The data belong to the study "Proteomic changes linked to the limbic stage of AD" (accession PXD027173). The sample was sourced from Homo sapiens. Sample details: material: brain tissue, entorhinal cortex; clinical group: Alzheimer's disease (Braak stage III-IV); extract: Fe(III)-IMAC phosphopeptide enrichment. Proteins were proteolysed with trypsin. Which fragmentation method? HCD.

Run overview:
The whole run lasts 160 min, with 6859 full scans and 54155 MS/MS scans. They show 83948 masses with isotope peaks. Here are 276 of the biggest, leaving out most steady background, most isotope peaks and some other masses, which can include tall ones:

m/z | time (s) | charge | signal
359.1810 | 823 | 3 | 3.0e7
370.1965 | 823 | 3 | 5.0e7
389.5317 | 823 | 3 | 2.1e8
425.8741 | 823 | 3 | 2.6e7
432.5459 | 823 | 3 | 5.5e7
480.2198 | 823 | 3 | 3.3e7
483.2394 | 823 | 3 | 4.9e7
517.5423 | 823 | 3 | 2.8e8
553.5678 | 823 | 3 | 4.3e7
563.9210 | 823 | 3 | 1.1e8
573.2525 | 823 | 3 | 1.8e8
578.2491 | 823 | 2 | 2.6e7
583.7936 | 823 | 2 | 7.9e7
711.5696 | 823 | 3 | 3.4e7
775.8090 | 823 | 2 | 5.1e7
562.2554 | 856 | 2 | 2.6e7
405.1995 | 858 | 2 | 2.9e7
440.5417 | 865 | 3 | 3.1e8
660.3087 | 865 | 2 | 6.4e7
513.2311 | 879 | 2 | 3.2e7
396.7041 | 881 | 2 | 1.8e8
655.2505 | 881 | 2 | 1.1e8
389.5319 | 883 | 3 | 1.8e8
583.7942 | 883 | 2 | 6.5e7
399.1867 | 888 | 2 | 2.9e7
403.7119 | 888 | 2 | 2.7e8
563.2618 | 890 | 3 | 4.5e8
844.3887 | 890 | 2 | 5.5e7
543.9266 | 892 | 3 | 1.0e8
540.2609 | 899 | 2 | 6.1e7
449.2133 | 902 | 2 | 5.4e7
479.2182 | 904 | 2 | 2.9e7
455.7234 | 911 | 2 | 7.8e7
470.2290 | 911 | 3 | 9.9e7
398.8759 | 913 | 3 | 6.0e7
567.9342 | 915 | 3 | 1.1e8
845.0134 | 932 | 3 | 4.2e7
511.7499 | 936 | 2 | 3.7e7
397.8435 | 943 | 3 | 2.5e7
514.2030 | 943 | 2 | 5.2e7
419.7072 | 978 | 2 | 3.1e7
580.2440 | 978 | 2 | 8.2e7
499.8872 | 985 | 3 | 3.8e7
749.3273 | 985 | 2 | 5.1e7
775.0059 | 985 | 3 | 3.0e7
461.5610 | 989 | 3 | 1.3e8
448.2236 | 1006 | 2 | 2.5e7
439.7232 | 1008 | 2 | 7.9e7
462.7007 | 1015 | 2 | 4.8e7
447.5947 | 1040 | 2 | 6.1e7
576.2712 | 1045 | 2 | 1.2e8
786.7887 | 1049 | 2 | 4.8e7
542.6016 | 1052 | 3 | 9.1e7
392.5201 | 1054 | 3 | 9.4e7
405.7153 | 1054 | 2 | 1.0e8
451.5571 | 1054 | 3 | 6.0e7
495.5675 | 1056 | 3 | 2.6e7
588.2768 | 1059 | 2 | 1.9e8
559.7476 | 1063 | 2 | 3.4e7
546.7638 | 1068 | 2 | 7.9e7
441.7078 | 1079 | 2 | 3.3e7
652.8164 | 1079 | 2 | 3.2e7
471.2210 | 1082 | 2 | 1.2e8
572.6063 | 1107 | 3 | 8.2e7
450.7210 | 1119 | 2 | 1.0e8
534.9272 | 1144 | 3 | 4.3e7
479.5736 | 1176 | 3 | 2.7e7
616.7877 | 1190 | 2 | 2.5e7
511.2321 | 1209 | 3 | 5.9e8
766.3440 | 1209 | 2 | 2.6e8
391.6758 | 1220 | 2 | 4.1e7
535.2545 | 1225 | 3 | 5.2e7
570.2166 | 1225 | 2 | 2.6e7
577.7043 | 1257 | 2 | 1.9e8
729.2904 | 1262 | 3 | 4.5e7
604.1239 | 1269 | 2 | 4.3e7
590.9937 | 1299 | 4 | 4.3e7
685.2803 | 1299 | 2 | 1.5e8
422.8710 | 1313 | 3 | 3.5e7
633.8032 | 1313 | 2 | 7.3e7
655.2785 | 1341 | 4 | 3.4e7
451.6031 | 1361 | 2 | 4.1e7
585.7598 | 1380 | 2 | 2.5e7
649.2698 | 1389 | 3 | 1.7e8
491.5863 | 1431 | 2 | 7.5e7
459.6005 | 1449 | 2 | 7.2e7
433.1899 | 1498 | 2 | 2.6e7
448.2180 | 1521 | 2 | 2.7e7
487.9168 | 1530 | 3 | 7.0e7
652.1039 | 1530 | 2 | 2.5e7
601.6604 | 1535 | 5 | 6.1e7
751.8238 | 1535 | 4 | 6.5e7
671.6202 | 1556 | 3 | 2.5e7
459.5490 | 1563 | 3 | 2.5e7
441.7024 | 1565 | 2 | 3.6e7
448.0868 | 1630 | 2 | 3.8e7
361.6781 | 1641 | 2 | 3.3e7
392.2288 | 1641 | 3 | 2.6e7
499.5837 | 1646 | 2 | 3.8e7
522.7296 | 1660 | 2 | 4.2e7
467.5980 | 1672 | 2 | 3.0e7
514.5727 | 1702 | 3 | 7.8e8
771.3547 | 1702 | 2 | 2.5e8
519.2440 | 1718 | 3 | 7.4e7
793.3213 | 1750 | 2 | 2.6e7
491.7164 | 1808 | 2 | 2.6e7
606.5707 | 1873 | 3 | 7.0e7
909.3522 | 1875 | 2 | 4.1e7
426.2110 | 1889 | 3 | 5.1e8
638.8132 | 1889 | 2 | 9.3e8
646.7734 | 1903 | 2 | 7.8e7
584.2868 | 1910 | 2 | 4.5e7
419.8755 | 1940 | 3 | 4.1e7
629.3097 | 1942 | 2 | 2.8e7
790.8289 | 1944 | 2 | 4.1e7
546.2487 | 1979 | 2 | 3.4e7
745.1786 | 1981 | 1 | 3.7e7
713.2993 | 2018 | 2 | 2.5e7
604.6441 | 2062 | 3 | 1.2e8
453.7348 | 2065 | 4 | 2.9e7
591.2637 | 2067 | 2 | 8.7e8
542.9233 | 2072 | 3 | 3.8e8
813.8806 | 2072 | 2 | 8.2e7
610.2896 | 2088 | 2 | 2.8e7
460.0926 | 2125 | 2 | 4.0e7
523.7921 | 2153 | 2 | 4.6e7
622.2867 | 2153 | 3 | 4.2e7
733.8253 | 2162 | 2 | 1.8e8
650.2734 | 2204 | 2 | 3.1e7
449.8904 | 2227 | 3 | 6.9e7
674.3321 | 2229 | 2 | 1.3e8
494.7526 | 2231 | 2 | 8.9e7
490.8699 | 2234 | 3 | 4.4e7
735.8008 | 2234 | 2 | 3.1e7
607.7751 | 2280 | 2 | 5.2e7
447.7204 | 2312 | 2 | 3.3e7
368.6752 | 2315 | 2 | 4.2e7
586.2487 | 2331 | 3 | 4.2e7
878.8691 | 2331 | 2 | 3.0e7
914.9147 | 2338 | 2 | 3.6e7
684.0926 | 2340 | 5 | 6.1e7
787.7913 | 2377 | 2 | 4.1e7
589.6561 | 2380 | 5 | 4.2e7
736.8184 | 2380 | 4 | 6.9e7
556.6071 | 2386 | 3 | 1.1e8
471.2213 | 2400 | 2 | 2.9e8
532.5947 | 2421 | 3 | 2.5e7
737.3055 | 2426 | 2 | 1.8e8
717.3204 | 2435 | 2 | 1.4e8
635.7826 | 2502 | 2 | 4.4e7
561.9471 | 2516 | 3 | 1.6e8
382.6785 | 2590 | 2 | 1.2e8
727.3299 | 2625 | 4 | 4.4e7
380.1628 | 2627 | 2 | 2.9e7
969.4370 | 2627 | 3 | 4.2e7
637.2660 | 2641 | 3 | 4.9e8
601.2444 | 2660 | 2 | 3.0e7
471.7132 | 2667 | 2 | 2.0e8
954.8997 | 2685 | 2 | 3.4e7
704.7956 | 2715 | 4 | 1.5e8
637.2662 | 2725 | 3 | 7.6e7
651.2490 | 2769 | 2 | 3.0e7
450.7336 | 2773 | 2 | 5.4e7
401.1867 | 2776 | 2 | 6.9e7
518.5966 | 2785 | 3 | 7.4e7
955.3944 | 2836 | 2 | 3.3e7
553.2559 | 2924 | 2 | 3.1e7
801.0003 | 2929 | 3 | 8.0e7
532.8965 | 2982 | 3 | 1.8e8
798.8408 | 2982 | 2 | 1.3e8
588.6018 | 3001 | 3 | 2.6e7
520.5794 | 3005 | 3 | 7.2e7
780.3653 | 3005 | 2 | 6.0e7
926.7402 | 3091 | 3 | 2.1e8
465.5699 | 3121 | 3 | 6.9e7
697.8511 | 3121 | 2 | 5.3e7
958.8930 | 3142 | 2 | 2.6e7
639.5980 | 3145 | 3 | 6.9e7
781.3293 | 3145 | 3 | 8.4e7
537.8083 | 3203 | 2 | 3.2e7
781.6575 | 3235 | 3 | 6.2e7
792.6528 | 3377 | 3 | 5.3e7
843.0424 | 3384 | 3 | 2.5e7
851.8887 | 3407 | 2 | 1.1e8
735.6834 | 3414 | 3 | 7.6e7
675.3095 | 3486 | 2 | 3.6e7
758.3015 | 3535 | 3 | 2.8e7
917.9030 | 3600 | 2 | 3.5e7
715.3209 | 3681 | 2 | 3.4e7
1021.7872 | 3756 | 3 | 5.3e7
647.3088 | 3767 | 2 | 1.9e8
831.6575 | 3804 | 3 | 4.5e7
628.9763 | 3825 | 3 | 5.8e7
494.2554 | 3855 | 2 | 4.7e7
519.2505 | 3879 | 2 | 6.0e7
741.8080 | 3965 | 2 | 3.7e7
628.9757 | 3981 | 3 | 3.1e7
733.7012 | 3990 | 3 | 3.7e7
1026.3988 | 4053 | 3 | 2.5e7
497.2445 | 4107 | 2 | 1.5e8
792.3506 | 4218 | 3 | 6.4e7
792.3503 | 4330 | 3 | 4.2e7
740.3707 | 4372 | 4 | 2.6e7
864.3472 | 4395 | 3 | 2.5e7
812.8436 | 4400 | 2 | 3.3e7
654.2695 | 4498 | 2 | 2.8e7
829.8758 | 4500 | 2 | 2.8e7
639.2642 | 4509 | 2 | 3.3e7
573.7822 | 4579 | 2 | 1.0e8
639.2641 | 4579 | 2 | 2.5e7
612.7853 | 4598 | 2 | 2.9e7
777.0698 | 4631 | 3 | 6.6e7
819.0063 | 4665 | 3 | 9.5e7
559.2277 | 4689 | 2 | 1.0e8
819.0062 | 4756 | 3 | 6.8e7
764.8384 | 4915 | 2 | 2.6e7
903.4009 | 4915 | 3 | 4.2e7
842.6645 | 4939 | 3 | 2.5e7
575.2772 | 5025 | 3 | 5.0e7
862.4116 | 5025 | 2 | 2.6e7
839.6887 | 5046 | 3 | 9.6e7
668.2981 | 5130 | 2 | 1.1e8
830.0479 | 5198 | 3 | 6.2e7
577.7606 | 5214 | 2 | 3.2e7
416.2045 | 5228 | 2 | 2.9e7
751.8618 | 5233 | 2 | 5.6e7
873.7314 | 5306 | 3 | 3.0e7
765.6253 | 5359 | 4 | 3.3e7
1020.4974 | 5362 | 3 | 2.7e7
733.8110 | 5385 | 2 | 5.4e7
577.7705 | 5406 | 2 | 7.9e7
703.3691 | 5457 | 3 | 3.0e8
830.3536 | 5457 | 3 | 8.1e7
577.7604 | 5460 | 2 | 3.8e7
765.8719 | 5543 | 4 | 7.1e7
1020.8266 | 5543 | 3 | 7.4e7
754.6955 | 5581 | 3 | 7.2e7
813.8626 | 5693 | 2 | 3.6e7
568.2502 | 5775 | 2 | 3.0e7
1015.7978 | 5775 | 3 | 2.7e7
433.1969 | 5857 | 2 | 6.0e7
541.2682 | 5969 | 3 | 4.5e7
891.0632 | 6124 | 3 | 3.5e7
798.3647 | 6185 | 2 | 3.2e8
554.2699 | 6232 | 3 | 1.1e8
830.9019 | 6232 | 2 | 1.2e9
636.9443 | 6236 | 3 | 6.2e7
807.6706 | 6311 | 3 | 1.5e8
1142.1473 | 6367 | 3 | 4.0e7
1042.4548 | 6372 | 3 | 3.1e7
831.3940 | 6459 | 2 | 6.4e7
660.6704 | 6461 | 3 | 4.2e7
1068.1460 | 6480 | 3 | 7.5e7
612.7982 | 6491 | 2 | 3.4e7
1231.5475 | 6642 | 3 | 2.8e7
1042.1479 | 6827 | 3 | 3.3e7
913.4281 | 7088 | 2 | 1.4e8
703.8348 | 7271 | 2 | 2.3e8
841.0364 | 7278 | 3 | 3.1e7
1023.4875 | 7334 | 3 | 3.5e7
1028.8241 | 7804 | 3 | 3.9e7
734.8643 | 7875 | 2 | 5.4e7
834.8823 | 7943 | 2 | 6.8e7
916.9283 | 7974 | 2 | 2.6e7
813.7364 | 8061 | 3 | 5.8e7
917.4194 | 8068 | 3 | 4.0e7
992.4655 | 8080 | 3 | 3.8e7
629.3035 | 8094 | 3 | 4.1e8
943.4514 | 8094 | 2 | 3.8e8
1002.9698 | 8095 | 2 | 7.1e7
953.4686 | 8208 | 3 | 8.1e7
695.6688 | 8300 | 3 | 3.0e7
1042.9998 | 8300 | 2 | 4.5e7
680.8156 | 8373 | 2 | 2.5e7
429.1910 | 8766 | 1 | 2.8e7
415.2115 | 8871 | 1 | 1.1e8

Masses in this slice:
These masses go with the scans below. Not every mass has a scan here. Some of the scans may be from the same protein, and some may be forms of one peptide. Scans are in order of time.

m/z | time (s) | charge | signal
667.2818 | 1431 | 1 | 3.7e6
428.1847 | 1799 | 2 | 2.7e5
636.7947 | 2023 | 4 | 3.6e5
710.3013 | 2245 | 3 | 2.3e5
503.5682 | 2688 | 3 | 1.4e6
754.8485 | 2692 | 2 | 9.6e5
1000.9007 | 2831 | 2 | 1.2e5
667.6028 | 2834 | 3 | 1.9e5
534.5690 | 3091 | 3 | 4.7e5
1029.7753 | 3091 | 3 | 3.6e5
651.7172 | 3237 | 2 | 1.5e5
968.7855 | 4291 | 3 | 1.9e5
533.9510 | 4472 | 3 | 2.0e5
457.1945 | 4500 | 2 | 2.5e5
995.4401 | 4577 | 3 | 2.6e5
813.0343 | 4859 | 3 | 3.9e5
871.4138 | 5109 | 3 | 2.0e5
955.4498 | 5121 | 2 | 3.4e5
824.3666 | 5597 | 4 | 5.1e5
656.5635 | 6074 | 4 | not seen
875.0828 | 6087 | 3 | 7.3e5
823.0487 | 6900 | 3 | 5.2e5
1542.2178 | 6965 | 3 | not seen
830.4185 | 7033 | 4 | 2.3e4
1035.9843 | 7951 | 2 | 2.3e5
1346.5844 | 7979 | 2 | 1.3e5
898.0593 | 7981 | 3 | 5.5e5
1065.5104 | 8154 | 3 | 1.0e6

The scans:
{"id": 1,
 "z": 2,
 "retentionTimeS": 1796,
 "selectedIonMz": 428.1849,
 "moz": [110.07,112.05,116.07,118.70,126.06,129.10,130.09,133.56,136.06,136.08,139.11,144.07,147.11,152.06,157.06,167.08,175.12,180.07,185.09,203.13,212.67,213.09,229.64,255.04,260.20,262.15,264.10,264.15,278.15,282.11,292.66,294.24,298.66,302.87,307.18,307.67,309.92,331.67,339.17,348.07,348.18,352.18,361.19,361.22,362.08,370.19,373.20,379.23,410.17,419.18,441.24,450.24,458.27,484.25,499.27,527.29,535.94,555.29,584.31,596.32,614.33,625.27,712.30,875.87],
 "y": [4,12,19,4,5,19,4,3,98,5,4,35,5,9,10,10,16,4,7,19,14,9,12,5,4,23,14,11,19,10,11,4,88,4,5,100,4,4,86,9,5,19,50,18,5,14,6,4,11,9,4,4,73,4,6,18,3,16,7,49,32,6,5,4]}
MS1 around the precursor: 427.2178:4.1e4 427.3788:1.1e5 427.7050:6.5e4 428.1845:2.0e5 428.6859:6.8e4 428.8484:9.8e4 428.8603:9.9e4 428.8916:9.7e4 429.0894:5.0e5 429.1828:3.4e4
Assignments: a1 at 116.07 | b1 at 144.07 | y1 at 175.12 | b2-H2O at 213.09 | y4²⁺ at 229.64 | y2 at 262.15 | y5-H3PO4²⁺ at 264.15 | y6-H3PO4²⁺ at 307.67 | y3 at 361.22 | p-H2O²⁺ at 419.18 | y4-NH3 at 441.24 | y4 at 458.27 | y5-H3PO4 at 527.29 | y6-H3PO4 at 614.33 | y5 at 625.27 | y6 at 712.30
Proposed peptide: (ac)-TSS(ph)PVSR [very high, 99%]

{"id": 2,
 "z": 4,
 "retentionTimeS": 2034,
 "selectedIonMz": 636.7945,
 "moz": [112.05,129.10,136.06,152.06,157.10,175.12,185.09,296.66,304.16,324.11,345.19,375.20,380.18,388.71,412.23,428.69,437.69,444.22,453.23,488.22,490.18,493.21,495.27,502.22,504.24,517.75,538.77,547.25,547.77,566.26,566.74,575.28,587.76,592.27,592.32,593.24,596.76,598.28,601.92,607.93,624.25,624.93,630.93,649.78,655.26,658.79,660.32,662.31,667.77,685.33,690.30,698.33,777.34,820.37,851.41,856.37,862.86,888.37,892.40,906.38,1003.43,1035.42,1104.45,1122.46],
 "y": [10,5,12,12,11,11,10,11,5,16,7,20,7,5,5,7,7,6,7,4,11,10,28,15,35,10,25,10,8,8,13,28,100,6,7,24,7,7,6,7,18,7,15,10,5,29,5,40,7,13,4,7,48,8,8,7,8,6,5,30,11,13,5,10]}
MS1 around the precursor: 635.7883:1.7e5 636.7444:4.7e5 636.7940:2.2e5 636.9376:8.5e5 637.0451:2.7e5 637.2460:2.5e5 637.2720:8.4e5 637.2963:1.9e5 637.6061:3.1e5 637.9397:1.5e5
Assignments: y1 at 175.12 | y7²⁺ at 380.18 | b10-H3PO4²⁺ at 538.77 | y5 at 575.28 | b10²⁺ at 587.76 | int. PPGENP at 592.27 | y6 at 662.31 | b6 at 777.34
Proposed peptide: KMRS(ph)PPGENPSPQGELPSPESSR [moderate, 75%]; alternatively KMRSPPGENPS(ph)PQGELPSPESSR [very low, 15%]

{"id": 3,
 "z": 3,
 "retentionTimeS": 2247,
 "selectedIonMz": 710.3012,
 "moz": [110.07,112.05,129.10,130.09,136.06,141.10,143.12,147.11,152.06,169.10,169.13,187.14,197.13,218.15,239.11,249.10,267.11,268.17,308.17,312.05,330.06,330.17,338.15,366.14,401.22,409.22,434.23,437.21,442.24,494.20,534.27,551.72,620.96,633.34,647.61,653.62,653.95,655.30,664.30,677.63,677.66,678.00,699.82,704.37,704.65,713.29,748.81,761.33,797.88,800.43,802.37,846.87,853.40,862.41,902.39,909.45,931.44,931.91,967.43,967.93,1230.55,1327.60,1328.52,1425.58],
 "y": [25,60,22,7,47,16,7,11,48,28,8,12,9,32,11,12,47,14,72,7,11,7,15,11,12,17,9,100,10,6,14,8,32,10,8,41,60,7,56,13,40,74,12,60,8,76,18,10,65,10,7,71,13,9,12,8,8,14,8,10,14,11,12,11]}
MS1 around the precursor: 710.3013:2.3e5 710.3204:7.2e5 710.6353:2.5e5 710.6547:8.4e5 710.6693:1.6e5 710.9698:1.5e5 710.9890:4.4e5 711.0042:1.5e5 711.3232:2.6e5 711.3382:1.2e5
Assignments: y1-H2O at 129.10 | y1-NH3 at 130.09 | a2 at 141.10 | y1 at 147.11 | b2 at 169.10 | p-H3PO4³⁺ at 677.63 | y16-H3PO4²⁺ at 931.91 | y17-H3PO4²⁺ at 967.43 | y17-H3PO4²⁺ isotope at 967.93 | y10-H3PO4 at 1230.55 | y10 at 1328.52
Proposed peptide: PAMETAAEENTEQS(ph)QERK [low, 50%]; alternatively PAMETAAEENT(ph)EQSQERK [very low, 5%]; alternatively other [low, 45%]

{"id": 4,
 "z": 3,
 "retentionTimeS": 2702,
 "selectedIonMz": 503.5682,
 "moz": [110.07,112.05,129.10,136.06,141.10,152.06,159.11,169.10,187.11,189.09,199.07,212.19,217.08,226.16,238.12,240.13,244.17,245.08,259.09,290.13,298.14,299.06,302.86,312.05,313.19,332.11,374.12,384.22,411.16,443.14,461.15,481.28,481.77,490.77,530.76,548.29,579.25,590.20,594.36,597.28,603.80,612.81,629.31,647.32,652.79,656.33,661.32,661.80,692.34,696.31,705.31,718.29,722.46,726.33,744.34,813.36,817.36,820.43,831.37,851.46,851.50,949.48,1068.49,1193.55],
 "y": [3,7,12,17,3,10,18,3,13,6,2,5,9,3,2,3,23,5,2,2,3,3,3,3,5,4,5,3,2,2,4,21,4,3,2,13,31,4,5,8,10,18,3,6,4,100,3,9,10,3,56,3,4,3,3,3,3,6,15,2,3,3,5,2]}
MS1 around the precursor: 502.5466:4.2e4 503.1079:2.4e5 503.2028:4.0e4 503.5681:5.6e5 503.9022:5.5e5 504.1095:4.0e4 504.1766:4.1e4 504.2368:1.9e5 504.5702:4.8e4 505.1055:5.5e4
Assignments: y1-H2O at 129.10 | a2 at 159.11 | b2-H2O at 169.10 | b2 at 187.11 | int. SE-CO at 189.09 | int. SE-H2O at 199.07 | int. SE at 217.08 | y2-H2O at 226.16 | y2 at 244.17 | int. ED at 245.08 | int. EE at 259.09 | y5²⁺ at 290.13 | b3-H2O at 298.14 | y3-H3PO4 at 313.19 | int. SED at 332.11 | int. EDE at 374.12 | y4-H3PO4 at 384.22 | y3 at 411.16 | int. SEDE at 461.15 | y5-H3PO4 at 481.28 | y9-H3PO4²⁺ at 490.77 | y9-H2O²⁺ at 530.76 | y10-H3PO4²⁺ at 548.29 | y5 at 579.25 | y6-H3PO4 at 594.36 | y10²⁺ at 597.28 | y11-H3PO4²⁺ at 612.81 | y11-H2O²⁺ at 652.79 | y12-H3PO4²⁺ at 656.33 | y11²⁺ at 661.80 | y6 at 692.34 | y12-H2O²⁺ at 696.31 | y12²⁺ at 705.31 | y7-H3PO4 at 722.46 | b7 at 817.36 | y7 at 820.43 | y8-H3PO4 at 851.50 | y8 at 949.48 | y10 at 1193.55
Proposed peptide: VSEDEEKLPAS(ph)PK [very high, 99%]

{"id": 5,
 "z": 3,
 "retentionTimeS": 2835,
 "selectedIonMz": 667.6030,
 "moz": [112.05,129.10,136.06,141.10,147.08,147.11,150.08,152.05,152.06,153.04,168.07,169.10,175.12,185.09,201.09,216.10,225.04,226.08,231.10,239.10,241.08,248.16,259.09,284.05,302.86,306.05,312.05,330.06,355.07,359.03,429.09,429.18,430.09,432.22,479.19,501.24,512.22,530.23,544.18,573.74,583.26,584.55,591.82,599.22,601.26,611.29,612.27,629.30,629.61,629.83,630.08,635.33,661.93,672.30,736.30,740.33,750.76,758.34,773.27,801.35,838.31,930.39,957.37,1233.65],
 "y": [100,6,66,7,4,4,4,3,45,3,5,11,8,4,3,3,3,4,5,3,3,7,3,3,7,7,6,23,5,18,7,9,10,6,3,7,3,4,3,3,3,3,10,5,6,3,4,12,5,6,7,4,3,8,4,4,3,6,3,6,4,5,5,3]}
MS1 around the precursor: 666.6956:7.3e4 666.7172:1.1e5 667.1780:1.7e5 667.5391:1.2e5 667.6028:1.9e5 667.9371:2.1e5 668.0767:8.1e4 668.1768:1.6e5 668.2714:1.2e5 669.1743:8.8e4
Assignments: a2 at 141.10 | b2 at 169.10 | y1 at 175.12 | b4 at 429.18 | y3 at 432.22 | y7²⁺ at 479.19 | y4-H3PO4 at 501.24 | b5-H2O at 512.22 | b5 at 530.23 | b6-H2O at 583.26 | y4 at 599.22 | b6 at 601.26 | y5-H3PO4 at 629.30 | p-NH3³⁺ at 661.93 | b7 at 672.30 | y6-H3PO4 at 758.34 | b8 at 801.35 | y6-H2O at 838.31 | b9 at 930.39 | y7 at 957.37
Proposed peptide: PAMETAAEENTEQS(ph)QER [very high, 99%]

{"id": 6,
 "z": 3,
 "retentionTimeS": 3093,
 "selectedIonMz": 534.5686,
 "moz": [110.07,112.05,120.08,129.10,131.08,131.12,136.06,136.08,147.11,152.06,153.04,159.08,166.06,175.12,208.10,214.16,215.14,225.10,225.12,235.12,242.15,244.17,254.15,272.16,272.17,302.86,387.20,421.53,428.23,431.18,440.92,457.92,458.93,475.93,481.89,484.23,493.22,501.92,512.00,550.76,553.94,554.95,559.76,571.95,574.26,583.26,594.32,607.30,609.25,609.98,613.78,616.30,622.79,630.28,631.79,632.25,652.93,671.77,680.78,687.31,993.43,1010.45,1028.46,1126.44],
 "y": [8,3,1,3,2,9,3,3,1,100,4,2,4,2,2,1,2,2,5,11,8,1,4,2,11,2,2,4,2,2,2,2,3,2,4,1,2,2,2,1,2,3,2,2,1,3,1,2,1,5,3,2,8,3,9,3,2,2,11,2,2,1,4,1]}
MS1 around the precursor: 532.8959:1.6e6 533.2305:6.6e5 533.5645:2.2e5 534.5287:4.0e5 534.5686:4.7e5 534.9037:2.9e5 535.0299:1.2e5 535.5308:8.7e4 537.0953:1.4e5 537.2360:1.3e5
Assignments: imm H at 110.07 | y1-H2O at 129.10 | y1 at 147.11 | a2 at 214.16 | b2-NH3 at 225.12 | b2 at 242.15 | y3 at 493.22 | y9-H3PO4²⁺ at 583.26 | y4 at 630.28 | y10-H3PO4²⁺ at 631.79 | y9²⁺ at 632.25 | y10-H2O²⁺ at 671.77 | y10²⁺ at 680.78 | y8-H3PO4 at 1028.46 | y8 at 1126.44
Proposed peptide: IQPHS(ph)SLEHC(cam)WK [low, 50%]; alternatively IQPHSS(ph)LEHC(cam)WK [low, 50%]

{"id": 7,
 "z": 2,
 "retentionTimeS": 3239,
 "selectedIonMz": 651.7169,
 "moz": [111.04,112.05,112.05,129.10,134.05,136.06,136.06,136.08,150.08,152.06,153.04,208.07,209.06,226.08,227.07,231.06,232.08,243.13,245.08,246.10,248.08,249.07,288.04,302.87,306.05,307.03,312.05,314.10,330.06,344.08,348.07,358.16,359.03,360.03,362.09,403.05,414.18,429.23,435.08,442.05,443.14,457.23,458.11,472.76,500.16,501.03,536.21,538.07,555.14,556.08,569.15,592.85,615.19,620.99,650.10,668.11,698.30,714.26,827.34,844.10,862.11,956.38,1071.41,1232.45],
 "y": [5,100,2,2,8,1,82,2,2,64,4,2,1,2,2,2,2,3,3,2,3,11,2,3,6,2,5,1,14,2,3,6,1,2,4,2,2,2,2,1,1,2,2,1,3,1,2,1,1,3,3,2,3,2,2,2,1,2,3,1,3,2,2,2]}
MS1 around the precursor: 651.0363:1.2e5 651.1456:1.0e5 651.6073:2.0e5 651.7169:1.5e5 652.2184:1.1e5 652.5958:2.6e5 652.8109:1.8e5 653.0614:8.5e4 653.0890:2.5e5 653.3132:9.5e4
Assignments: y1 at 134.05 | y2-H2O at 231.06 | b2 at 243.13 | y2 at 249.07 | b3 at 358.16 | a4 at 429.23 | b4 at 457.23 | b7-H3PO4 at 698.30 | b8-H3PO4 at 827.34 | b9-H3PO4 at 956.38 | b10-H3PO4 at 1071.41
Proposed peptide: IEDVGS(ph)DEEDD [high, 90%]

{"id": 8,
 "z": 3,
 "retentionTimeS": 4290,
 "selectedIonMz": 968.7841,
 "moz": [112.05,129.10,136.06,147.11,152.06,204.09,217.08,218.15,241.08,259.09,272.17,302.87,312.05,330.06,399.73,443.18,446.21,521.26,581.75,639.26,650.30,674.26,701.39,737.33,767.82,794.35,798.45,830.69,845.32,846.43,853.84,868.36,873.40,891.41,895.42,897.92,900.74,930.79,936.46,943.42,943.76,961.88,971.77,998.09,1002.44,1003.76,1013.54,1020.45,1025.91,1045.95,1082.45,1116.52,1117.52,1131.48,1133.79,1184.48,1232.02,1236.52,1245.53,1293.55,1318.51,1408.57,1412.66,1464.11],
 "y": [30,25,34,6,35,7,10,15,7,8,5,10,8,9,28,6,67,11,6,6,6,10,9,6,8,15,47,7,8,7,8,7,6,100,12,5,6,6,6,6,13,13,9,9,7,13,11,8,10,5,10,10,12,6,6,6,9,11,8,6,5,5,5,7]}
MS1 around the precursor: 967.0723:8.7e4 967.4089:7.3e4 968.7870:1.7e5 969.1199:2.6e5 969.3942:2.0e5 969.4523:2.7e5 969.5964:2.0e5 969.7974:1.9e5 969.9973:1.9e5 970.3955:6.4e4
Assignments: y8²⁺ at 399.73 | y7 at 701.39 | y8 at 798.45 | y10 at 1013.54 | b11 at 1116.52 | b11 isotope at 1117.52 | b14 at 1412.66
Proposed peptide: TKDQPDGSSLSPAQS(ph)PSQSQPPAASSLR [low, 40%]; alternatively TKDQPDGSSLSPAQSPS(ph)QSQPPAASSLR [very low, 15%]; alternatively other [low, 45%]

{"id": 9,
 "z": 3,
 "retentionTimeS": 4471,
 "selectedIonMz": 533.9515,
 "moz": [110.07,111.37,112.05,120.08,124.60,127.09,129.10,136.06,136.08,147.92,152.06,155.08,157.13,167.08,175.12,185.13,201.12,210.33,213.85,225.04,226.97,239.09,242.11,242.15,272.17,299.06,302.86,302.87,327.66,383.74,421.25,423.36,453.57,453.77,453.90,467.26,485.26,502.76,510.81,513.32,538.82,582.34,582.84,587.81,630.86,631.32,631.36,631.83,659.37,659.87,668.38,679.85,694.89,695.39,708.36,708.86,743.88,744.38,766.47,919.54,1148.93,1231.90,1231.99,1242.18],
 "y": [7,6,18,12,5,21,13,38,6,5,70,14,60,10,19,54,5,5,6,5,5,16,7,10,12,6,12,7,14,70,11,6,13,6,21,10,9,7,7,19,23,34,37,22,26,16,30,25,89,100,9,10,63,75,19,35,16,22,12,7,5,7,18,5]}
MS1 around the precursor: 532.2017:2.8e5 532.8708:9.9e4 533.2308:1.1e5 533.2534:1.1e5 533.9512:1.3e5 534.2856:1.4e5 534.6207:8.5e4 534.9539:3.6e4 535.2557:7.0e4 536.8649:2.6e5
Assignments: int. GP-CO at 127.09 | int. GP at 155.08 | a2 at 157.13 | y1 at 175.12 | b2 at 185.13 | int. GPS at 242.11 | b3 at 242.15 | y6²⁺ at 383.74 | y12³⁺ at 453.57 | y8-H3PO4²⁺ at 453.77 | y12³⁺ isotope at 453.90 | y8²⁺ at 502.76 | y4 at 513.32 | y10-H3PO4²⁺ at 538.82 | y11-H3PO4²⁺ at 582.34 | y11-H3PO4²⁺ isotope at 582.84 | y10²⁺ at 587.81 | y12-H3PO4²⁺ at 630.86 | y11²⁺ at 631.32 | y12-H3PO4²⁺ isotope at 631.36 | y13-H3PO4²⁺ at 659.37 | y13-H3PO4²⁺ isotope at 659.87 | y12²⁺ at 679.85 | y14-H3PO4²⁺ at 694.89 | y14-H3PO4²⁺ isotope at 695.39 | y13²⁺ at 708.36 | y14²⁺ at 743.88 | y14²⁺ isotope at 744.38 | y6 at 766.47
Proposed peptide: LAGPSGLAS(ph)PRPLQR [very high, 99%]

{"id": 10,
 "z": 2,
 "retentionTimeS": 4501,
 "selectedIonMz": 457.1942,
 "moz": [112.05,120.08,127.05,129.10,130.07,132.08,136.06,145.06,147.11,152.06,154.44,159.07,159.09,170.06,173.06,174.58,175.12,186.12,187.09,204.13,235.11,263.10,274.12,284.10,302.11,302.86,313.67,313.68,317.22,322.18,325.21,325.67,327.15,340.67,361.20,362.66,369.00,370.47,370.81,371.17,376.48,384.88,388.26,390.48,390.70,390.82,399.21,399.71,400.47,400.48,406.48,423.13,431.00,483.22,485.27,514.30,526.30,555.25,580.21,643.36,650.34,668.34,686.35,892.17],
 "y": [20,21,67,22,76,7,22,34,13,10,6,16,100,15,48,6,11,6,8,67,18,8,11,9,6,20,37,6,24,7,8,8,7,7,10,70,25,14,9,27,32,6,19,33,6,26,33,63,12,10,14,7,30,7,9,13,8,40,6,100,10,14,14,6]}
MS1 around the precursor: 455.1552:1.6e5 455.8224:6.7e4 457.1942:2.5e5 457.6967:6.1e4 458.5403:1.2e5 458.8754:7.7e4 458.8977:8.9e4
Assignments: y1-H2O at 129.10 | a2 at 145.06 | y1 at 147.11 | imm W at 159.09 | b2 at 173.06 | y2-H2O at 186.12 | y2 at 204.13 | y3 at 317.22 | y6-H3PO4²⁺ at 322.18 | y6-NH3²⁺ at 362.66 | y6²⁺ at 371.17 | y4 at 388.26 | y5 at 555.25 | y6-H3PO4 at 643.36
Proposed peptide: GDWS(ph)ALGK [very high, 99%]

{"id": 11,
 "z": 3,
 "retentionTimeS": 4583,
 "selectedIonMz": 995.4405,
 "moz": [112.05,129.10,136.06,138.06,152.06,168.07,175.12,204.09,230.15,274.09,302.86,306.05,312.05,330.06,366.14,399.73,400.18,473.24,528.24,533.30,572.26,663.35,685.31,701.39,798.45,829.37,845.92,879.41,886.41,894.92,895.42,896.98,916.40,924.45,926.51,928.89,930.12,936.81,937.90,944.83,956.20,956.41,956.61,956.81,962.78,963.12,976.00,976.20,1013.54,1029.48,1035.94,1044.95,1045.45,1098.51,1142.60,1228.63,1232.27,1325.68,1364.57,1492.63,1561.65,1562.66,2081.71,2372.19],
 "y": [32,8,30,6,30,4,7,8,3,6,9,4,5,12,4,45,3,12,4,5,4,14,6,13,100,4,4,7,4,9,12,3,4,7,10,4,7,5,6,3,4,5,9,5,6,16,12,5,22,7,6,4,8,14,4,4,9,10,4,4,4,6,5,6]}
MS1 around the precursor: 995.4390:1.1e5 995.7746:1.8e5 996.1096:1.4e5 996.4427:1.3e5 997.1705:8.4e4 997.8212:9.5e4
Assignments: y1 at 175.12 | b2 at 230.15 | y8²⁺ at 399.73 | int. PSQS at 400.18 | b4 at 473.24 | int. PSQSQ at 528.24 | y5 at 533.30 | y13²⁺ at 663.35 | b6 at 685.31 | y7 at 701.39 | y8 at 798.45 | b8 at 829.37 | y17-H3PO4²⁺ at 845.92 | y17-NH3²⁺ at 886.41 | y17²⁺ at 894.92 | y17²⁺ isotope at 895.42 | b9 at 916.40 | y9 at 926.51 | p-H3PO4³⁺ at 962.78 | p-H3PO4³⁺ isotope at 963.12 | y10 at 1013.54 | b10 at 1029.48 | b20-H3PO4²⁺ at 1044.95 | b20-H3PO4²⁺ isotope at 1045.45 | b11-H3PO4 at 1098.51 | y12 at 1228.63 | y13 at 1325.68 | b13 at 1364.57 | b14 at 1492.63 | b15-H3PO4 at 1561.65 | b15-H3PO4 isotope at 1562.66
Proposed peptide: TKDQPDGSSLS(ph)PAQS(ph)PSQSQPPAASSLR [very high, 99%]

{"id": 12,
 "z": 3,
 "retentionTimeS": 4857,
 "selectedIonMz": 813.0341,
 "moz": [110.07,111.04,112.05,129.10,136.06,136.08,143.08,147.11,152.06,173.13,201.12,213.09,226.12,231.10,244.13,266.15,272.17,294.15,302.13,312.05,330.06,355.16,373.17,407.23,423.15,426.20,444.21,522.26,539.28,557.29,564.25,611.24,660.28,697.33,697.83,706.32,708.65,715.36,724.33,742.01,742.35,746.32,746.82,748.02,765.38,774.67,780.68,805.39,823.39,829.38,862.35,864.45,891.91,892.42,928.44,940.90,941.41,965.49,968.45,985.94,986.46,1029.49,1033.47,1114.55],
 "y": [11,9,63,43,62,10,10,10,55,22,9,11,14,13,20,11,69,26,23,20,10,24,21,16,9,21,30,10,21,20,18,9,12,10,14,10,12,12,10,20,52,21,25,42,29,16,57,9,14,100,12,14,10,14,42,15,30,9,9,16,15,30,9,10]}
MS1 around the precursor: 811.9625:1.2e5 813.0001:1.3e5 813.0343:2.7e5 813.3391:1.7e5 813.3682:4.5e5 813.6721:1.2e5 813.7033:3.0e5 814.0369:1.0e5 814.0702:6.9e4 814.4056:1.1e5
Assignments: y1-H2O at 129.10 | imm Y at 136.08 | b2 at 143.08 | y1 at 147.11 | b3-H2O at 226.12 | b3 at 244.13 | y2 at 294.15 | int. ATE at 302.13 | b4-H2O at 355.16 | b4 at 373.17 | y3 at 407.23 | int. SGYD at 423.15 | b5-H2O at 426.20 | b5 at 444.21 | y4 at 522.26 | b6-H2O at 539.28 | b6 at 557.29 | b13-H2O²⁺ at 660.28 | y6 at 742.35 | b15-H2O²⁺ at 746.32 | b15-H2O²⁺ isotope at 746.82 | y7-CH4SO at 765.38 | y7 at 829.38 | y8-CH4SO at 864.45 | y17-H3PO4²⁺ at 891.91 | y17-H3PO4²⁺ isotope at 892.42 | y8 at 928.44 | y17²⁺ at 940.90 | y17²⁺ isotope at 941.41 | y9-CH4SO at 965.49 | y9 at 1029.49
Proposed peptide: AATEALGEKS(ph)PDSATVSGYDIM(ox)K [moderate, 70%]; alternatively AATEALGEKSPDS(ph)ATVSGYDIM(ox)K [very low, 25%]

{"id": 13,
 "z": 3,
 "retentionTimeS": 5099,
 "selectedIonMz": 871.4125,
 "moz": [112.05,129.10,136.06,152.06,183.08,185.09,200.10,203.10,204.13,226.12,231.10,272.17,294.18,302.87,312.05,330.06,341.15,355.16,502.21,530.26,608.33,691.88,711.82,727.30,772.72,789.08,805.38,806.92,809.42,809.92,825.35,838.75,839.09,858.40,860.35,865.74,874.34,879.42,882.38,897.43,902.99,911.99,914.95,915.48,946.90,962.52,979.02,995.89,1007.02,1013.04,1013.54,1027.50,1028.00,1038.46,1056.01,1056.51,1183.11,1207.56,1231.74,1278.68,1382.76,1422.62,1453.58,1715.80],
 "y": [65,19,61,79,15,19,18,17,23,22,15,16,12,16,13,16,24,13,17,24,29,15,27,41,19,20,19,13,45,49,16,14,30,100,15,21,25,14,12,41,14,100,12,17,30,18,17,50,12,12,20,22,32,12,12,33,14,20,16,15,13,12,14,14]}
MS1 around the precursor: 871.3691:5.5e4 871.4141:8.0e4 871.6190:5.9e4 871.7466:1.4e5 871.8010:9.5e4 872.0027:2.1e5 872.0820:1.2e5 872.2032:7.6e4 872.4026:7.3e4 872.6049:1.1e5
Assignments: b2 at 185.09 | int. PPV at 294.18 | b4-H2O at 355.16 | b5 at 502.21 | y4 at 530.26 | y12²⁺ at 711.82 | y15-H3PO4²⁺ at 809.42 | y15-H3PO4²⁺ isotope at 809.92 | y6 at 825.35 | p-H3PO4³⁺ at 838.75 | p-H3PO4³⁺ isotope at 839.09 | y15²⁺ at 858.40 | p-NH3³⁺ at 865.74 | b9-H2O at 879.42 | b9 at 897.43 | y16²⁺ at 914.95 | y19-H3PO4²⁺ at 1007.02 | y18²⁺ at 1027.50 | y18²⁺ isotope at 1028.00 | y19²⁺ at 1056.01 | y12 at 1422.62 | y15 at 1715.80
Proposed peptide: SPSTEGPQLPPVPAATQEKS(ph)PEER [high, 85%]; alternatively other [very low, 15%]

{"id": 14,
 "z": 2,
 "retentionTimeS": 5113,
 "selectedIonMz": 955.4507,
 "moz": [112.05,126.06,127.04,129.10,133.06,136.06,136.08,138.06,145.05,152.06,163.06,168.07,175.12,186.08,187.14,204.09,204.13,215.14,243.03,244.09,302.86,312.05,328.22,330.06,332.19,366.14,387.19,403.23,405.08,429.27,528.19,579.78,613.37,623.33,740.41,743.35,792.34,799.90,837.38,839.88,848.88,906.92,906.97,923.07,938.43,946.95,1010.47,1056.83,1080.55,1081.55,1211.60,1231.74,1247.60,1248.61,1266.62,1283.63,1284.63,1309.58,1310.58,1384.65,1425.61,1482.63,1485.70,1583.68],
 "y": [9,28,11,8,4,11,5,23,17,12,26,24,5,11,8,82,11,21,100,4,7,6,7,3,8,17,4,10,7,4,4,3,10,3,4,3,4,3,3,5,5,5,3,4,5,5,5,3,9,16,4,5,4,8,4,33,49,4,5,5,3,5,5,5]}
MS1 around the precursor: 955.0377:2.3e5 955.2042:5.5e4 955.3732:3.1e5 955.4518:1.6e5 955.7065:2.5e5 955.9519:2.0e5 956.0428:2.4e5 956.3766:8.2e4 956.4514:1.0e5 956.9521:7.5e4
Assignments: y1-H2O at 129.10 | a2 at 187.14 | y2 at 204.13 | b2 at 215.14 | b3 at 328.22 | y3 at 332.19 | y4 at 403.23 | b4 at 429.27 | y6 at 613.37 | y8 at 837.38 | y9 at 938.43 | y14-H3PO4 at 1211.60 | y14 at 1309.58 | y14 isotope at 1310.58
Proposed peptide: TLLTGDGGGEATGS(ph)PLAQGK [high, 90%]

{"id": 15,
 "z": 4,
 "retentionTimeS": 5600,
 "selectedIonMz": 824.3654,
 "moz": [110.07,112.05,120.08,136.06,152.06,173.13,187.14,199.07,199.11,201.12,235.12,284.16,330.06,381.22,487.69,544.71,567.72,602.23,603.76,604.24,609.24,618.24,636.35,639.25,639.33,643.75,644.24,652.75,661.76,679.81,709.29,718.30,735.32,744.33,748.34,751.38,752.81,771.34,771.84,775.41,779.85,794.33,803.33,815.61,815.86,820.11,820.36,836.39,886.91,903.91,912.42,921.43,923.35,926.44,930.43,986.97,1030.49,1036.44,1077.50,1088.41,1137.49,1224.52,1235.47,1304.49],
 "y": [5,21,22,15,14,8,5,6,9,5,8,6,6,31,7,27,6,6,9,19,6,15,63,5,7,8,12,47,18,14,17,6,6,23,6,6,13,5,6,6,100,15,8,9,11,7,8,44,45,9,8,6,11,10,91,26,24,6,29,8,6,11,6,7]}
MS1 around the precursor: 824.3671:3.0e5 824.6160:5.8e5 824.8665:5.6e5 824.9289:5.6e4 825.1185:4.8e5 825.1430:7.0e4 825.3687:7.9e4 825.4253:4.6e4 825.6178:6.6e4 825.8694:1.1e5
Assignments: imm H at 110.07 | imm F at 120.08 | int. SL-CO at 173.13 | b2 at 199.11 | int. SL at 201.12 | int. HP at 235.12 | y3 at 381.22 | b8²⁺ at 487.69 | b9²⁺ at 544.71 | b10-H2O²⁺ at 609.24 | b10²⁺ at 618.24 | y6 at 636.35 | int. PS(ph)ELH at 644.24 | b11-H2O²⁺ at 652.75 | b11²⁺ at 661.76 | y13²⁺ at 679.81 | b12-H2O²⁺ at 709.29 | b12²⁺ at 718.30 | y14-H2O²⁺ at 735.32 | y14²⁺ at 744.33 | y7 at 751.38 | b13-H2O²⁺ at 752.81 | y15-NH3²⁺ at 771.34 | y15-NH3²⁺ isotope at 771.84 | y15²⁺ at 779.85 | b14-H2O²⁺ at 803.33 | p-NH3⁴⁺ at 820.11 | p-NH3⁴⁺ isotope at 820.36 | y16²⁺ at 836.39 | y17²⁺ at 886.91 | y18-H2O²⁺ at 921.43 | y18²⁺ at 930.43 | y19²⁺ at 986.97 | y20²⁺ at 1030.49 | y10 at 1077.50 | b9 at 1088.41 | b10-H3PO4 at 1137.49 | b10 at 1235.47 | b11-H2O at 1304.49
Proposed peptide: TPS(ph)ELHNDNFSLSTIAEGSHPNDDPSAPHK [low, 60%]; alternatively T(ph)PSELHNDNFSLSTIAEGSHPNDDPSAPHK [low, 40%]

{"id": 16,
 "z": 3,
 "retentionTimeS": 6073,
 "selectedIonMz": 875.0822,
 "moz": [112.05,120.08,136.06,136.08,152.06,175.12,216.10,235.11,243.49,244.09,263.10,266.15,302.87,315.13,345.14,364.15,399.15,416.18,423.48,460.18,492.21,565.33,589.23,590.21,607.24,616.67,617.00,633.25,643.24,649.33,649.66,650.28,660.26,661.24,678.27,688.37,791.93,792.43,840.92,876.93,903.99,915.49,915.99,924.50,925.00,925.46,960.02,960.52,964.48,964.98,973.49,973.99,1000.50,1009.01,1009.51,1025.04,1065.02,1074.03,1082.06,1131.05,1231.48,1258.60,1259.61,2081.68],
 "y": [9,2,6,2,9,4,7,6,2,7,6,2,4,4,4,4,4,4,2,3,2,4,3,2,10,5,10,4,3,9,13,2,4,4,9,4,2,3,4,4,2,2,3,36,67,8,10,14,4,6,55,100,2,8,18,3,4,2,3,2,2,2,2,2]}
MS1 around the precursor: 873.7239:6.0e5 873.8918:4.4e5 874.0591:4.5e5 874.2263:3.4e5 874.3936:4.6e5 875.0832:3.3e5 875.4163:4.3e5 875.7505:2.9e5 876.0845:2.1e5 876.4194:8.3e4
Assignments: imm F at 120.08 | y1 at 175.12 | a2 at 235.11 | b2 at 263.10 | int. APP at 266.15 | int. NEA at 315.13 | int. TNE at 345.14 | b3 at 364.15 | int. TNEA at 416.18 | b4-H2O at 460.18 | int. FTNE at 492.21 | y4 at 565.33 | b5-H2O at 589.23 | b5-NH3 at 590.21 | b5 at 607.24 | a6 at 650.28 | b6-H2O at 660.26 | b6-NH3 at 661.24 | b6 at 678.27 | y15-H3PO4²⁺ at 791.93 | y15-H3PO4²⁺ isotope at 792.43 | y15²⁺ at 840.92 | y18-H3PO4²⁺ at 924.50 | y18-H3PO4²⁺ isotope at 925.00 | y19-H3PO4²⁺ at 960.02 | y19-H3PO4²⁺ isotope at 960.52 | y18-H2O²⁺ at 964.48 | y18-NH3²⁺ at 964.98 | y18²⁺ at 973.49 | y18²⁺ isotope at 973.99 | y19-NH3²⁺ at 1000.50 | y19²⁺ at 1009.01 | y19²⁺ isotope at 1009.51 | y20-NH3²⁺ at 1065.02 | y11 at 1258.60 | y11 isotope at 1259.61
Proposed peptide: DFTNEAPPAPLPDASASPLS(ph)PHRR [low, 55%]; alternatively DFTNEAPPAPLPDASAS(ph)PLSPHRR [very low, 30%]; alternatively DFTNEAPPAPLPDAS(ph)ASPLSPHRR [very low, 5%]

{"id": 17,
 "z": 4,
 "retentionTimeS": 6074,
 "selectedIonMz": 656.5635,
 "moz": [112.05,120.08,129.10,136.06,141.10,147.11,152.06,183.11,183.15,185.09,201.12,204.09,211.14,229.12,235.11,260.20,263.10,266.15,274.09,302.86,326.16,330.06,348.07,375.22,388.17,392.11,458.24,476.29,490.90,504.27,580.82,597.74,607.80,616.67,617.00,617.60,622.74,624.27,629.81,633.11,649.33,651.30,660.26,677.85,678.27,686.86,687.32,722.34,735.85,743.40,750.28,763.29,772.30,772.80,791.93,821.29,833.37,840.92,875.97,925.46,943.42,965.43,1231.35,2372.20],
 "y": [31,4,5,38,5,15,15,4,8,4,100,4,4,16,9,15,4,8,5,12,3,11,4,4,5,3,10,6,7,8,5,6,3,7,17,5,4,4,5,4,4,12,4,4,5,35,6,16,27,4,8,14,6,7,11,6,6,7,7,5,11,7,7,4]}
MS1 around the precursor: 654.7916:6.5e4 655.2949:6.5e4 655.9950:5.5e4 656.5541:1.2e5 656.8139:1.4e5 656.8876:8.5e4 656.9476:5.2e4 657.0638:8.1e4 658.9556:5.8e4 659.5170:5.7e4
Assignments: imm F at 120.08 | a2 at 235.11 | b2 at 263.10 | int. APP at 266.15 | int. PPAPL at 476.29 | y13³⁺ at 490.90 | y11-H3PO4²⁺ at 580.82 | y11²⁺ at 629.81 | y18³⁺ at 649.33 | b6-H2O at 660.26 | b6 at 678.27 | y13-H3PO4²⁺ at 686.86 | y12²⁺ at 687.32 | y13²⁺ at 735.85 | y14-H3PO4²⁺ at 743.40 | y15-H3PO4²⁺ at 791.93 | y15²⁺ at 840.92 | y17-H3PO4²⁺ at 875.97 | b9 at 943.42
Proposed peptide: DFTNEAPPAPLPDASAS(ph)PLSPHRR [low, 40%]; alternatively DFTNEAPPAPLPDASASPLS(ph)PHRR [very low, 30%]; alternatively DFTNEAPPAPLPDAS(ph)ASPLSPHRR [very low, 20%]

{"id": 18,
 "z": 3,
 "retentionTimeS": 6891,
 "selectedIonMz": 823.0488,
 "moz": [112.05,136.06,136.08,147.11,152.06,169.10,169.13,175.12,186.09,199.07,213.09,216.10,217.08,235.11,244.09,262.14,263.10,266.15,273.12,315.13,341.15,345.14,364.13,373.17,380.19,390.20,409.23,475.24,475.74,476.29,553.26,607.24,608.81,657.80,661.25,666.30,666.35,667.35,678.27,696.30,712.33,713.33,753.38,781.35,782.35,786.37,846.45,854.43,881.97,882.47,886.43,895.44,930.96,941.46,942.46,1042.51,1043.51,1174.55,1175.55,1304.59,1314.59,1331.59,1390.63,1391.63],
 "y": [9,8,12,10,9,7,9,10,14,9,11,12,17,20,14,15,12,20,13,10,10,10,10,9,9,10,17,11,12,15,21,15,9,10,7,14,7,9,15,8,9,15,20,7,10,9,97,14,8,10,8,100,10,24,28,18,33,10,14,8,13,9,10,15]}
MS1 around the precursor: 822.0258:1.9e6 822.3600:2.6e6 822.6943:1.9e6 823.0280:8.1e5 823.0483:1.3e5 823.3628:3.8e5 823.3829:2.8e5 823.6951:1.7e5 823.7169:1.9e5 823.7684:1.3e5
Assignments: int. AP at 169.10 | y1 at 175.12 | int. PD at 213.09 | int. TN at 216.10 | a2 at 235.11 | int. NE at 244.09 | b2 at 263.10 | int. APP at 266.15 | int. NEA at 315.13 | int. TNE at 345.14 | y3 at 409.23 | int. PPAPL at 476.29 | b5 at 607.24 | y12-H3PO4²⁺ at 608.81 | y12²⁺ at 657.80 | b6-NH3 at 661.25 | b6 at 678.27 | y6 at 786.37 | y18-H3PO4²⁺ at 881.97 | y18-H3PO4²⁺ isotope at 882.47 | y17-H2O²⁺ at 886.43 | y17²⁺ at 895.44 | y18²⁺ at 930.96 | y12 at 1314.59
Proposed peptide: DFTNEAPPAPLPDASASPLS(ph)PHR [moderate, 65%]; alternatively DFTNEAPPAPLPDAS(ph)ASPLSPHR [very low, 20%]; alternatively other [very low, 15%]

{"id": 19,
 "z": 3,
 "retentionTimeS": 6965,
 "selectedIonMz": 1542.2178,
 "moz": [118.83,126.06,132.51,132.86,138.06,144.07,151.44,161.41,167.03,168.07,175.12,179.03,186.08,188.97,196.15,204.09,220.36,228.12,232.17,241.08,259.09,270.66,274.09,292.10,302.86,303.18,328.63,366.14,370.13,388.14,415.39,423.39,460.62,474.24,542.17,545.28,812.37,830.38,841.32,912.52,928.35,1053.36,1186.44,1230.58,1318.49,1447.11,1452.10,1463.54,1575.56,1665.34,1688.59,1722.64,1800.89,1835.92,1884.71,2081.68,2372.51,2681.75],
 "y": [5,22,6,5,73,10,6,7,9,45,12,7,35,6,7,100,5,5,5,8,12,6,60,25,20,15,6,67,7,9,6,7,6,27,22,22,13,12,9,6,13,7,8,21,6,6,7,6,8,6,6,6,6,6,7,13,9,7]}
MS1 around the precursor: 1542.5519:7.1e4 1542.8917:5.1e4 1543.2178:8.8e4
Assignments: y1 at 175.12 | y2 at 303.18 | y4 at 474.24 | y5 at 545.28 | y8-H3PO4 at 830.38 | y7 at 841.32 | y8 at 928.35 | y10 at 1186.44 | b13 at 1463.54 | b14-NH3 at 1575.56 | y14 at 1688.59 | b16 at 1884.71
Proposed peptide: SFGPGNEEEEEEEEEYEEEEEEDYDEEEEESS(ph)EAGNQR [high, 85%]; alternatively SFGPGNEEEEEEEEEYEEEEEEDYDEEEEES(ph)SEAGNQR [very low, 5%]

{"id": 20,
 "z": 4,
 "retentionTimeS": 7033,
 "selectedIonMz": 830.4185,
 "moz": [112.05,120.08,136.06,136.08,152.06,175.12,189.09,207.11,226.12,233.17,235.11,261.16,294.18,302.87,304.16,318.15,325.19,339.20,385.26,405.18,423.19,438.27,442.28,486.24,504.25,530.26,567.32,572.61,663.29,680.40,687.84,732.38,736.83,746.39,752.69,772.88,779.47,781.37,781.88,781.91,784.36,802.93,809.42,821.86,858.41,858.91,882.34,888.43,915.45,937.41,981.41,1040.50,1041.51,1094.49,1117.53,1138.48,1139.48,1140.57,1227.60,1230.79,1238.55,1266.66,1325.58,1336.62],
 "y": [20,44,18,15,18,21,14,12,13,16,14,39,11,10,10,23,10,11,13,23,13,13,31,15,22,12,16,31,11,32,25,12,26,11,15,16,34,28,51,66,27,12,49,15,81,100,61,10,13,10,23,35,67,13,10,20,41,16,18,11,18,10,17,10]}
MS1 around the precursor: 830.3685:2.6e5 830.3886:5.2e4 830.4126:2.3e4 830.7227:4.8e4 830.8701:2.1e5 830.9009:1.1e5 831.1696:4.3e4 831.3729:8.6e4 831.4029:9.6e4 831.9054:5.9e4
Assignments: imm F at 120.08 | y1 at 175.12 | a2 at 233.17 | b2 at 261.16 | int. PPV at 294.18 | y2 at 304.16 | int. PQL at 339.20 | y4 at 530.26 | y15³⁺ at 572.61 | y11²⁺ at 663.29 | y15-H3PO4²⁺ at 809.42 | y15²⁺ at 858.41 | y15²⁺ isotope at 858.91 | y11-H3PO4 at 1227.60 | y11 at 1325.58
Proposed peptide: LFIPVHSPSTEGPQLPPVPAATQEKS(ph)PEER [low, 50%]; alternatively LFIPVHSPSTEGPQLPPVPAAT(ph)QEKSPEER [very low, 5%]; alternatively other [low, 45%]

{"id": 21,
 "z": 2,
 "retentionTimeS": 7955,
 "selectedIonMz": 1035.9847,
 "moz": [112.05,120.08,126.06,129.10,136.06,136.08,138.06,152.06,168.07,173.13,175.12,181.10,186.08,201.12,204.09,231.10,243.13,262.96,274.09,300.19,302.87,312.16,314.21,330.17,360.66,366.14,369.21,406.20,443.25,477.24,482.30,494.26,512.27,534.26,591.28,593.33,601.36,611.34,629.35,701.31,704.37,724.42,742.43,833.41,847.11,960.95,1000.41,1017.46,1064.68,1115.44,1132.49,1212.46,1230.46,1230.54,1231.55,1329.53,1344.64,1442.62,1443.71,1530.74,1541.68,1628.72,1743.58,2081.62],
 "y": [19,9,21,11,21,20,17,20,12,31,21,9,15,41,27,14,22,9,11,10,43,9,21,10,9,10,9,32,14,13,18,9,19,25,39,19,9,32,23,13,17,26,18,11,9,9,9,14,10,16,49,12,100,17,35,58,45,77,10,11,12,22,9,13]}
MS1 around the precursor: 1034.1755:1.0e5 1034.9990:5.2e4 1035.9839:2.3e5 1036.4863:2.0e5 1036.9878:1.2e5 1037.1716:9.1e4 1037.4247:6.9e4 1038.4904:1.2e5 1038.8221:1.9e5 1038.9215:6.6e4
Assignments: a2 at 173.13 | y1 at 175.12 | b2 at 201.12 | int. LE at 243.13 | int. SVL at 300.19 | int. LES-H2O at 312.16 | b3 at 314.21 | int. LES at 330.17 | y4 at 406.20 | b4 at 443.25 | y5 at 477.24 | b5-H2O at 512.27 | y6 at 534.26 | y7 at 591.28 | a6 at 601.36 | b6-H2O at 611.34 | b6 at 629.35 | y8 at 704.37 | b7-H2O at 724.42 | b7 at 742.43 | y9 at 833.41 | y10 at 1000.41 | y11-H3PO4 at 1017.46 | y11 at 1115.44 | y12-H3PO4 at 1132.49 | y12-H2O at 1212.46 | y12 at 1230.46 | y13-H3PO4 at 1231.55 | y13 at 1329.53 | y14-H3PO4 at 1344.64 | y14 at 1442.62 | y15-H3PO4 at 1443.71 | y16-H3PO4 at 1530.74 | y15 at 1541.68 | y16 at 1628.72
Proposed peptide: TVLESVLVDDS(ph)ELGGAGSSR [very high, 99%]

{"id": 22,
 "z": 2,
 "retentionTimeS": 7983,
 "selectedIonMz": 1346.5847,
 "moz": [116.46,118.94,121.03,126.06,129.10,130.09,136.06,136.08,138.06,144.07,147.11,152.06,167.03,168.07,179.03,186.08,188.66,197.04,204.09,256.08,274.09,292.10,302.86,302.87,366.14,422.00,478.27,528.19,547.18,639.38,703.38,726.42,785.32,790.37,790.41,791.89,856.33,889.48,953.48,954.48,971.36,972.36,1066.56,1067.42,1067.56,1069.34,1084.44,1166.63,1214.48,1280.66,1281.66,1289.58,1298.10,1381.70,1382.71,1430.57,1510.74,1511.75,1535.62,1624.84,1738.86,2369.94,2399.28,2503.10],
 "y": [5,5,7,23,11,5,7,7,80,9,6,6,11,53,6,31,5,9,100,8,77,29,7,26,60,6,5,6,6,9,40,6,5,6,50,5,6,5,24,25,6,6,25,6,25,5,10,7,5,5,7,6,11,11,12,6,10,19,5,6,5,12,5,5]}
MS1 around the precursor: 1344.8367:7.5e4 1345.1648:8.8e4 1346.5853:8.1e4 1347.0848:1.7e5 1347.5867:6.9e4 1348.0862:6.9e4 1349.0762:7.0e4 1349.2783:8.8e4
Assignments: y1-H2O at 129.10 | y1-NH3 at 130.09 | imm Y at 136.08 | y1 at 147.11 | y4 at 478.27 | y6-CH4SO at 639.38 | y6 at 703.38 | y7-CH4SO at 726.42 | y7 at 790.41 | b8-H3PO4 at 856.33 | y8-CH4SO at 889.48 | y8 at 953.48 | y8 isotope at 954.48 | b9-H3PO4 at 971.36 | b9-H3PO4 isotope at 972.36 | y9 at 1066.56 | y9 isotope at 1067.56 | b9 at 1069.34 | b10-H3PO4 at 1084.44 | y11 at 1280.66 | y11 isotope at 1281.66 | y12 at 1381.70 | y12 isotope at 1382.71 | y13 at 1510.74 | y13 isotope at 1511.75 | y15 at 1738.86
Proposed peptide: LENEGS(ph)DEDIETDVLYSPQM(ox)ALK [very high, 99%]

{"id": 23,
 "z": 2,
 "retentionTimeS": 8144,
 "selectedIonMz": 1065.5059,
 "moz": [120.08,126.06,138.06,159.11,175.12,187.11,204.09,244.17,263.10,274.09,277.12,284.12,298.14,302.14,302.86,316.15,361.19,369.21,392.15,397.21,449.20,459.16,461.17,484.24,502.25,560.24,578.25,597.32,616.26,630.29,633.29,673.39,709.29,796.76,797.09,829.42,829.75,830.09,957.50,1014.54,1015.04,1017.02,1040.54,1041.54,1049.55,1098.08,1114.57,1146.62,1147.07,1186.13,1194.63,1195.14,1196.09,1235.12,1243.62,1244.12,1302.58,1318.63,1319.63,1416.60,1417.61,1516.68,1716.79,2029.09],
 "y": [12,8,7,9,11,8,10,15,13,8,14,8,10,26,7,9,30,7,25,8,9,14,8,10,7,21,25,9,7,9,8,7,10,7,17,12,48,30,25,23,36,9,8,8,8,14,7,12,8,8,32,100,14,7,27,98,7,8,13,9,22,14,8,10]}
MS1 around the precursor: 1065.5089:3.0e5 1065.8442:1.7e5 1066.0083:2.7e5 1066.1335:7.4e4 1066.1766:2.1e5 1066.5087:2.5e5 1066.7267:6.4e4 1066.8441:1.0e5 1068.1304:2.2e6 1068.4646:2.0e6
Assignments: y1 at 175.12 | b3-H2O at 298.14 | b3 at 316.15 | b4-H2O at 397.21 | b5-H2O at 484.24 | b5 at 502.25 | b6-H2O at 597.32 | y8 at 957.50 | y9-H3PO4 at 1040.54 | y9-H3PO4 isotope at 1041.54 | y11-H3PO4 at 1318.63 | y11-H3PO4 isotope at 1319.63 | y11 at 1416.60
Proposed peptide: IDSVSLVDYT(ph)PTDQDLLR [high, 90%]

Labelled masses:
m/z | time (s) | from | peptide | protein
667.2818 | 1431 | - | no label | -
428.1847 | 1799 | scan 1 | (ac)-TSS(ph)PVSR | MCRIP1
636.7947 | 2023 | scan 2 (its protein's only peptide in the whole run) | KMRS(ph)PPGENPSPQGELPSPESSR (site uncertain) | ZNF496 (rests on one peptide)
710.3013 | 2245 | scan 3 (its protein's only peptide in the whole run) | PAMETAAEENTEQS(ph)QERK (only a guess) | GPM6B, if the peptide is right (rests on one peptide)
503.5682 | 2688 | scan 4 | VSEDEEKLPAS(ph)PK | MICAL3
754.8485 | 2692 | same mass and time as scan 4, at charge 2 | VSEDEEKLPAS(ph)PK | MICAL3
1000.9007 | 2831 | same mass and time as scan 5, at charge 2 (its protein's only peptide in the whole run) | PAMETAAEENTEQS(ph)QER | GPM6B (rests on one peptide)
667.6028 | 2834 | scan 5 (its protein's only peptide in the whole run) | PAMETAAEENTEQS(ph)QER | GPM6B (rests on one peptide)
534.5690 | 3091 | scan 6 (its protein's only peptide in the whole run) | IQPHS(ph)SLEHC(cam)WK (site uncertain) | HRH3 (rests on one peptide)
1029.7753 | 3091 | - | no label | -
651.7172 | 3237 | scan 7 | IEDVGS(ph)DEEDD | HSP90AB1 (or a close relative)
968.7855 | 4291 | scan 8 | TKDQPDGSSLSPAQS(ph)PSQSQPPAASSLR (only a guess) | MPRIP, if the peptide is right
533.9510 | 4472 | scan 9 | LAGPSGLAS(ph)PRPLQR | SHANK3
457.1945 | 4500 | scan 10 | GDWS(ph)ALGK | GJA1
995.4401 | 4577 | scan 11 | TKDQPDGSSLS(ph)PAQS(ph)PSQSQPPAASSLR | MPRIP
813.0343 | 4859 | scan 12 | AATEALGEKS(ph)PDSATVSGYDIM(ox)K (site uncertain) | MPRIP
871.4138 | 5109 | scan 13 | SPSTEGPQLPPVPAATQEKS(ph)PEER | MICAL3
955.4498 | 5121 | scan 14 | TLLTGDGGGEATGS(ph)PLAQGK | MPRIP
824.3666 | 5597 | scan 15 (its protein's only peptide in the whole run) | TPS(ph)ELHNDNFSLSTIAEGSHPNDDPSAPHK (site uncertain) | CSPG5 (or a close relative) (rests on one peptide)
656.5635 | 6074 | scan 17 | DFTNEAPPAPLPDASAS(ph)PLSPHRR (site uncertain) | MPRIP
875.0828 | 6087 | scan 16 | DFTNEAPPAPLPDASASPLS(ph)PHRR (site uncertain) | MPRIP
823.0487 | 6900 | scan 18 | DFTNEAPPAPLPDASASPLS(ph)PHR (site uncertain) | MPRIP
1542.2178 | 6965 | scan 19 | SFGPGNEEEEEEEEEYEEEEEEDYDEEEEESS(ph)EAGNQR (site uncertain) | MICAL3
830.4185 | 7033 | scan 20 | LFIPVHSPSTEGPQLPPVPAATQEKS(ph)PEER (uncertain) | MICAL3, if the peptide is right
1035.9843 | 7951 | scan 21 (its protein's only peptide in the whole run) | TVLESVLVDDS(ph)ELGGAGSSR | PTGDR2 (rests on one peptide)
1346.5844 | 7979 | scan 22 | LENEGS(ph)DEDIETDVLYSPQM(ox)ALK | OGA
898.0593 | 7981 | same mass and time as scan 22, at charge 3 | LENEGS(ph)DEDIETDVLYSPQM(ox)ALK | OGA
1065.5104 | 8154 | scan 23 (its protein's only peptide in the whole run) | IDSVSLVDYT(ph)PTDQDLLR | GNAL (rests on one peptide)

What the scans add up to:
- Scans 4, 13 and 19: 3 peptides of [F-actin]-monooxygenase MICAL3 (MICAL3, Q7RTP6). These scans cover residues 986-1023, 1133-1145 and 1173-1196 of its 2002 residues. Scan 20 may belong here too.
- Scans 11, 12, 14, 16, 17 and 18: 5 peptides of Myosin phosphatase Rho-interacting protein (MPRIP, Q6WCQ1). These scans cover residues 210-237, 346-369, 878-897 and 968-990 of its 1025 residues. Scan 8 may belong here too.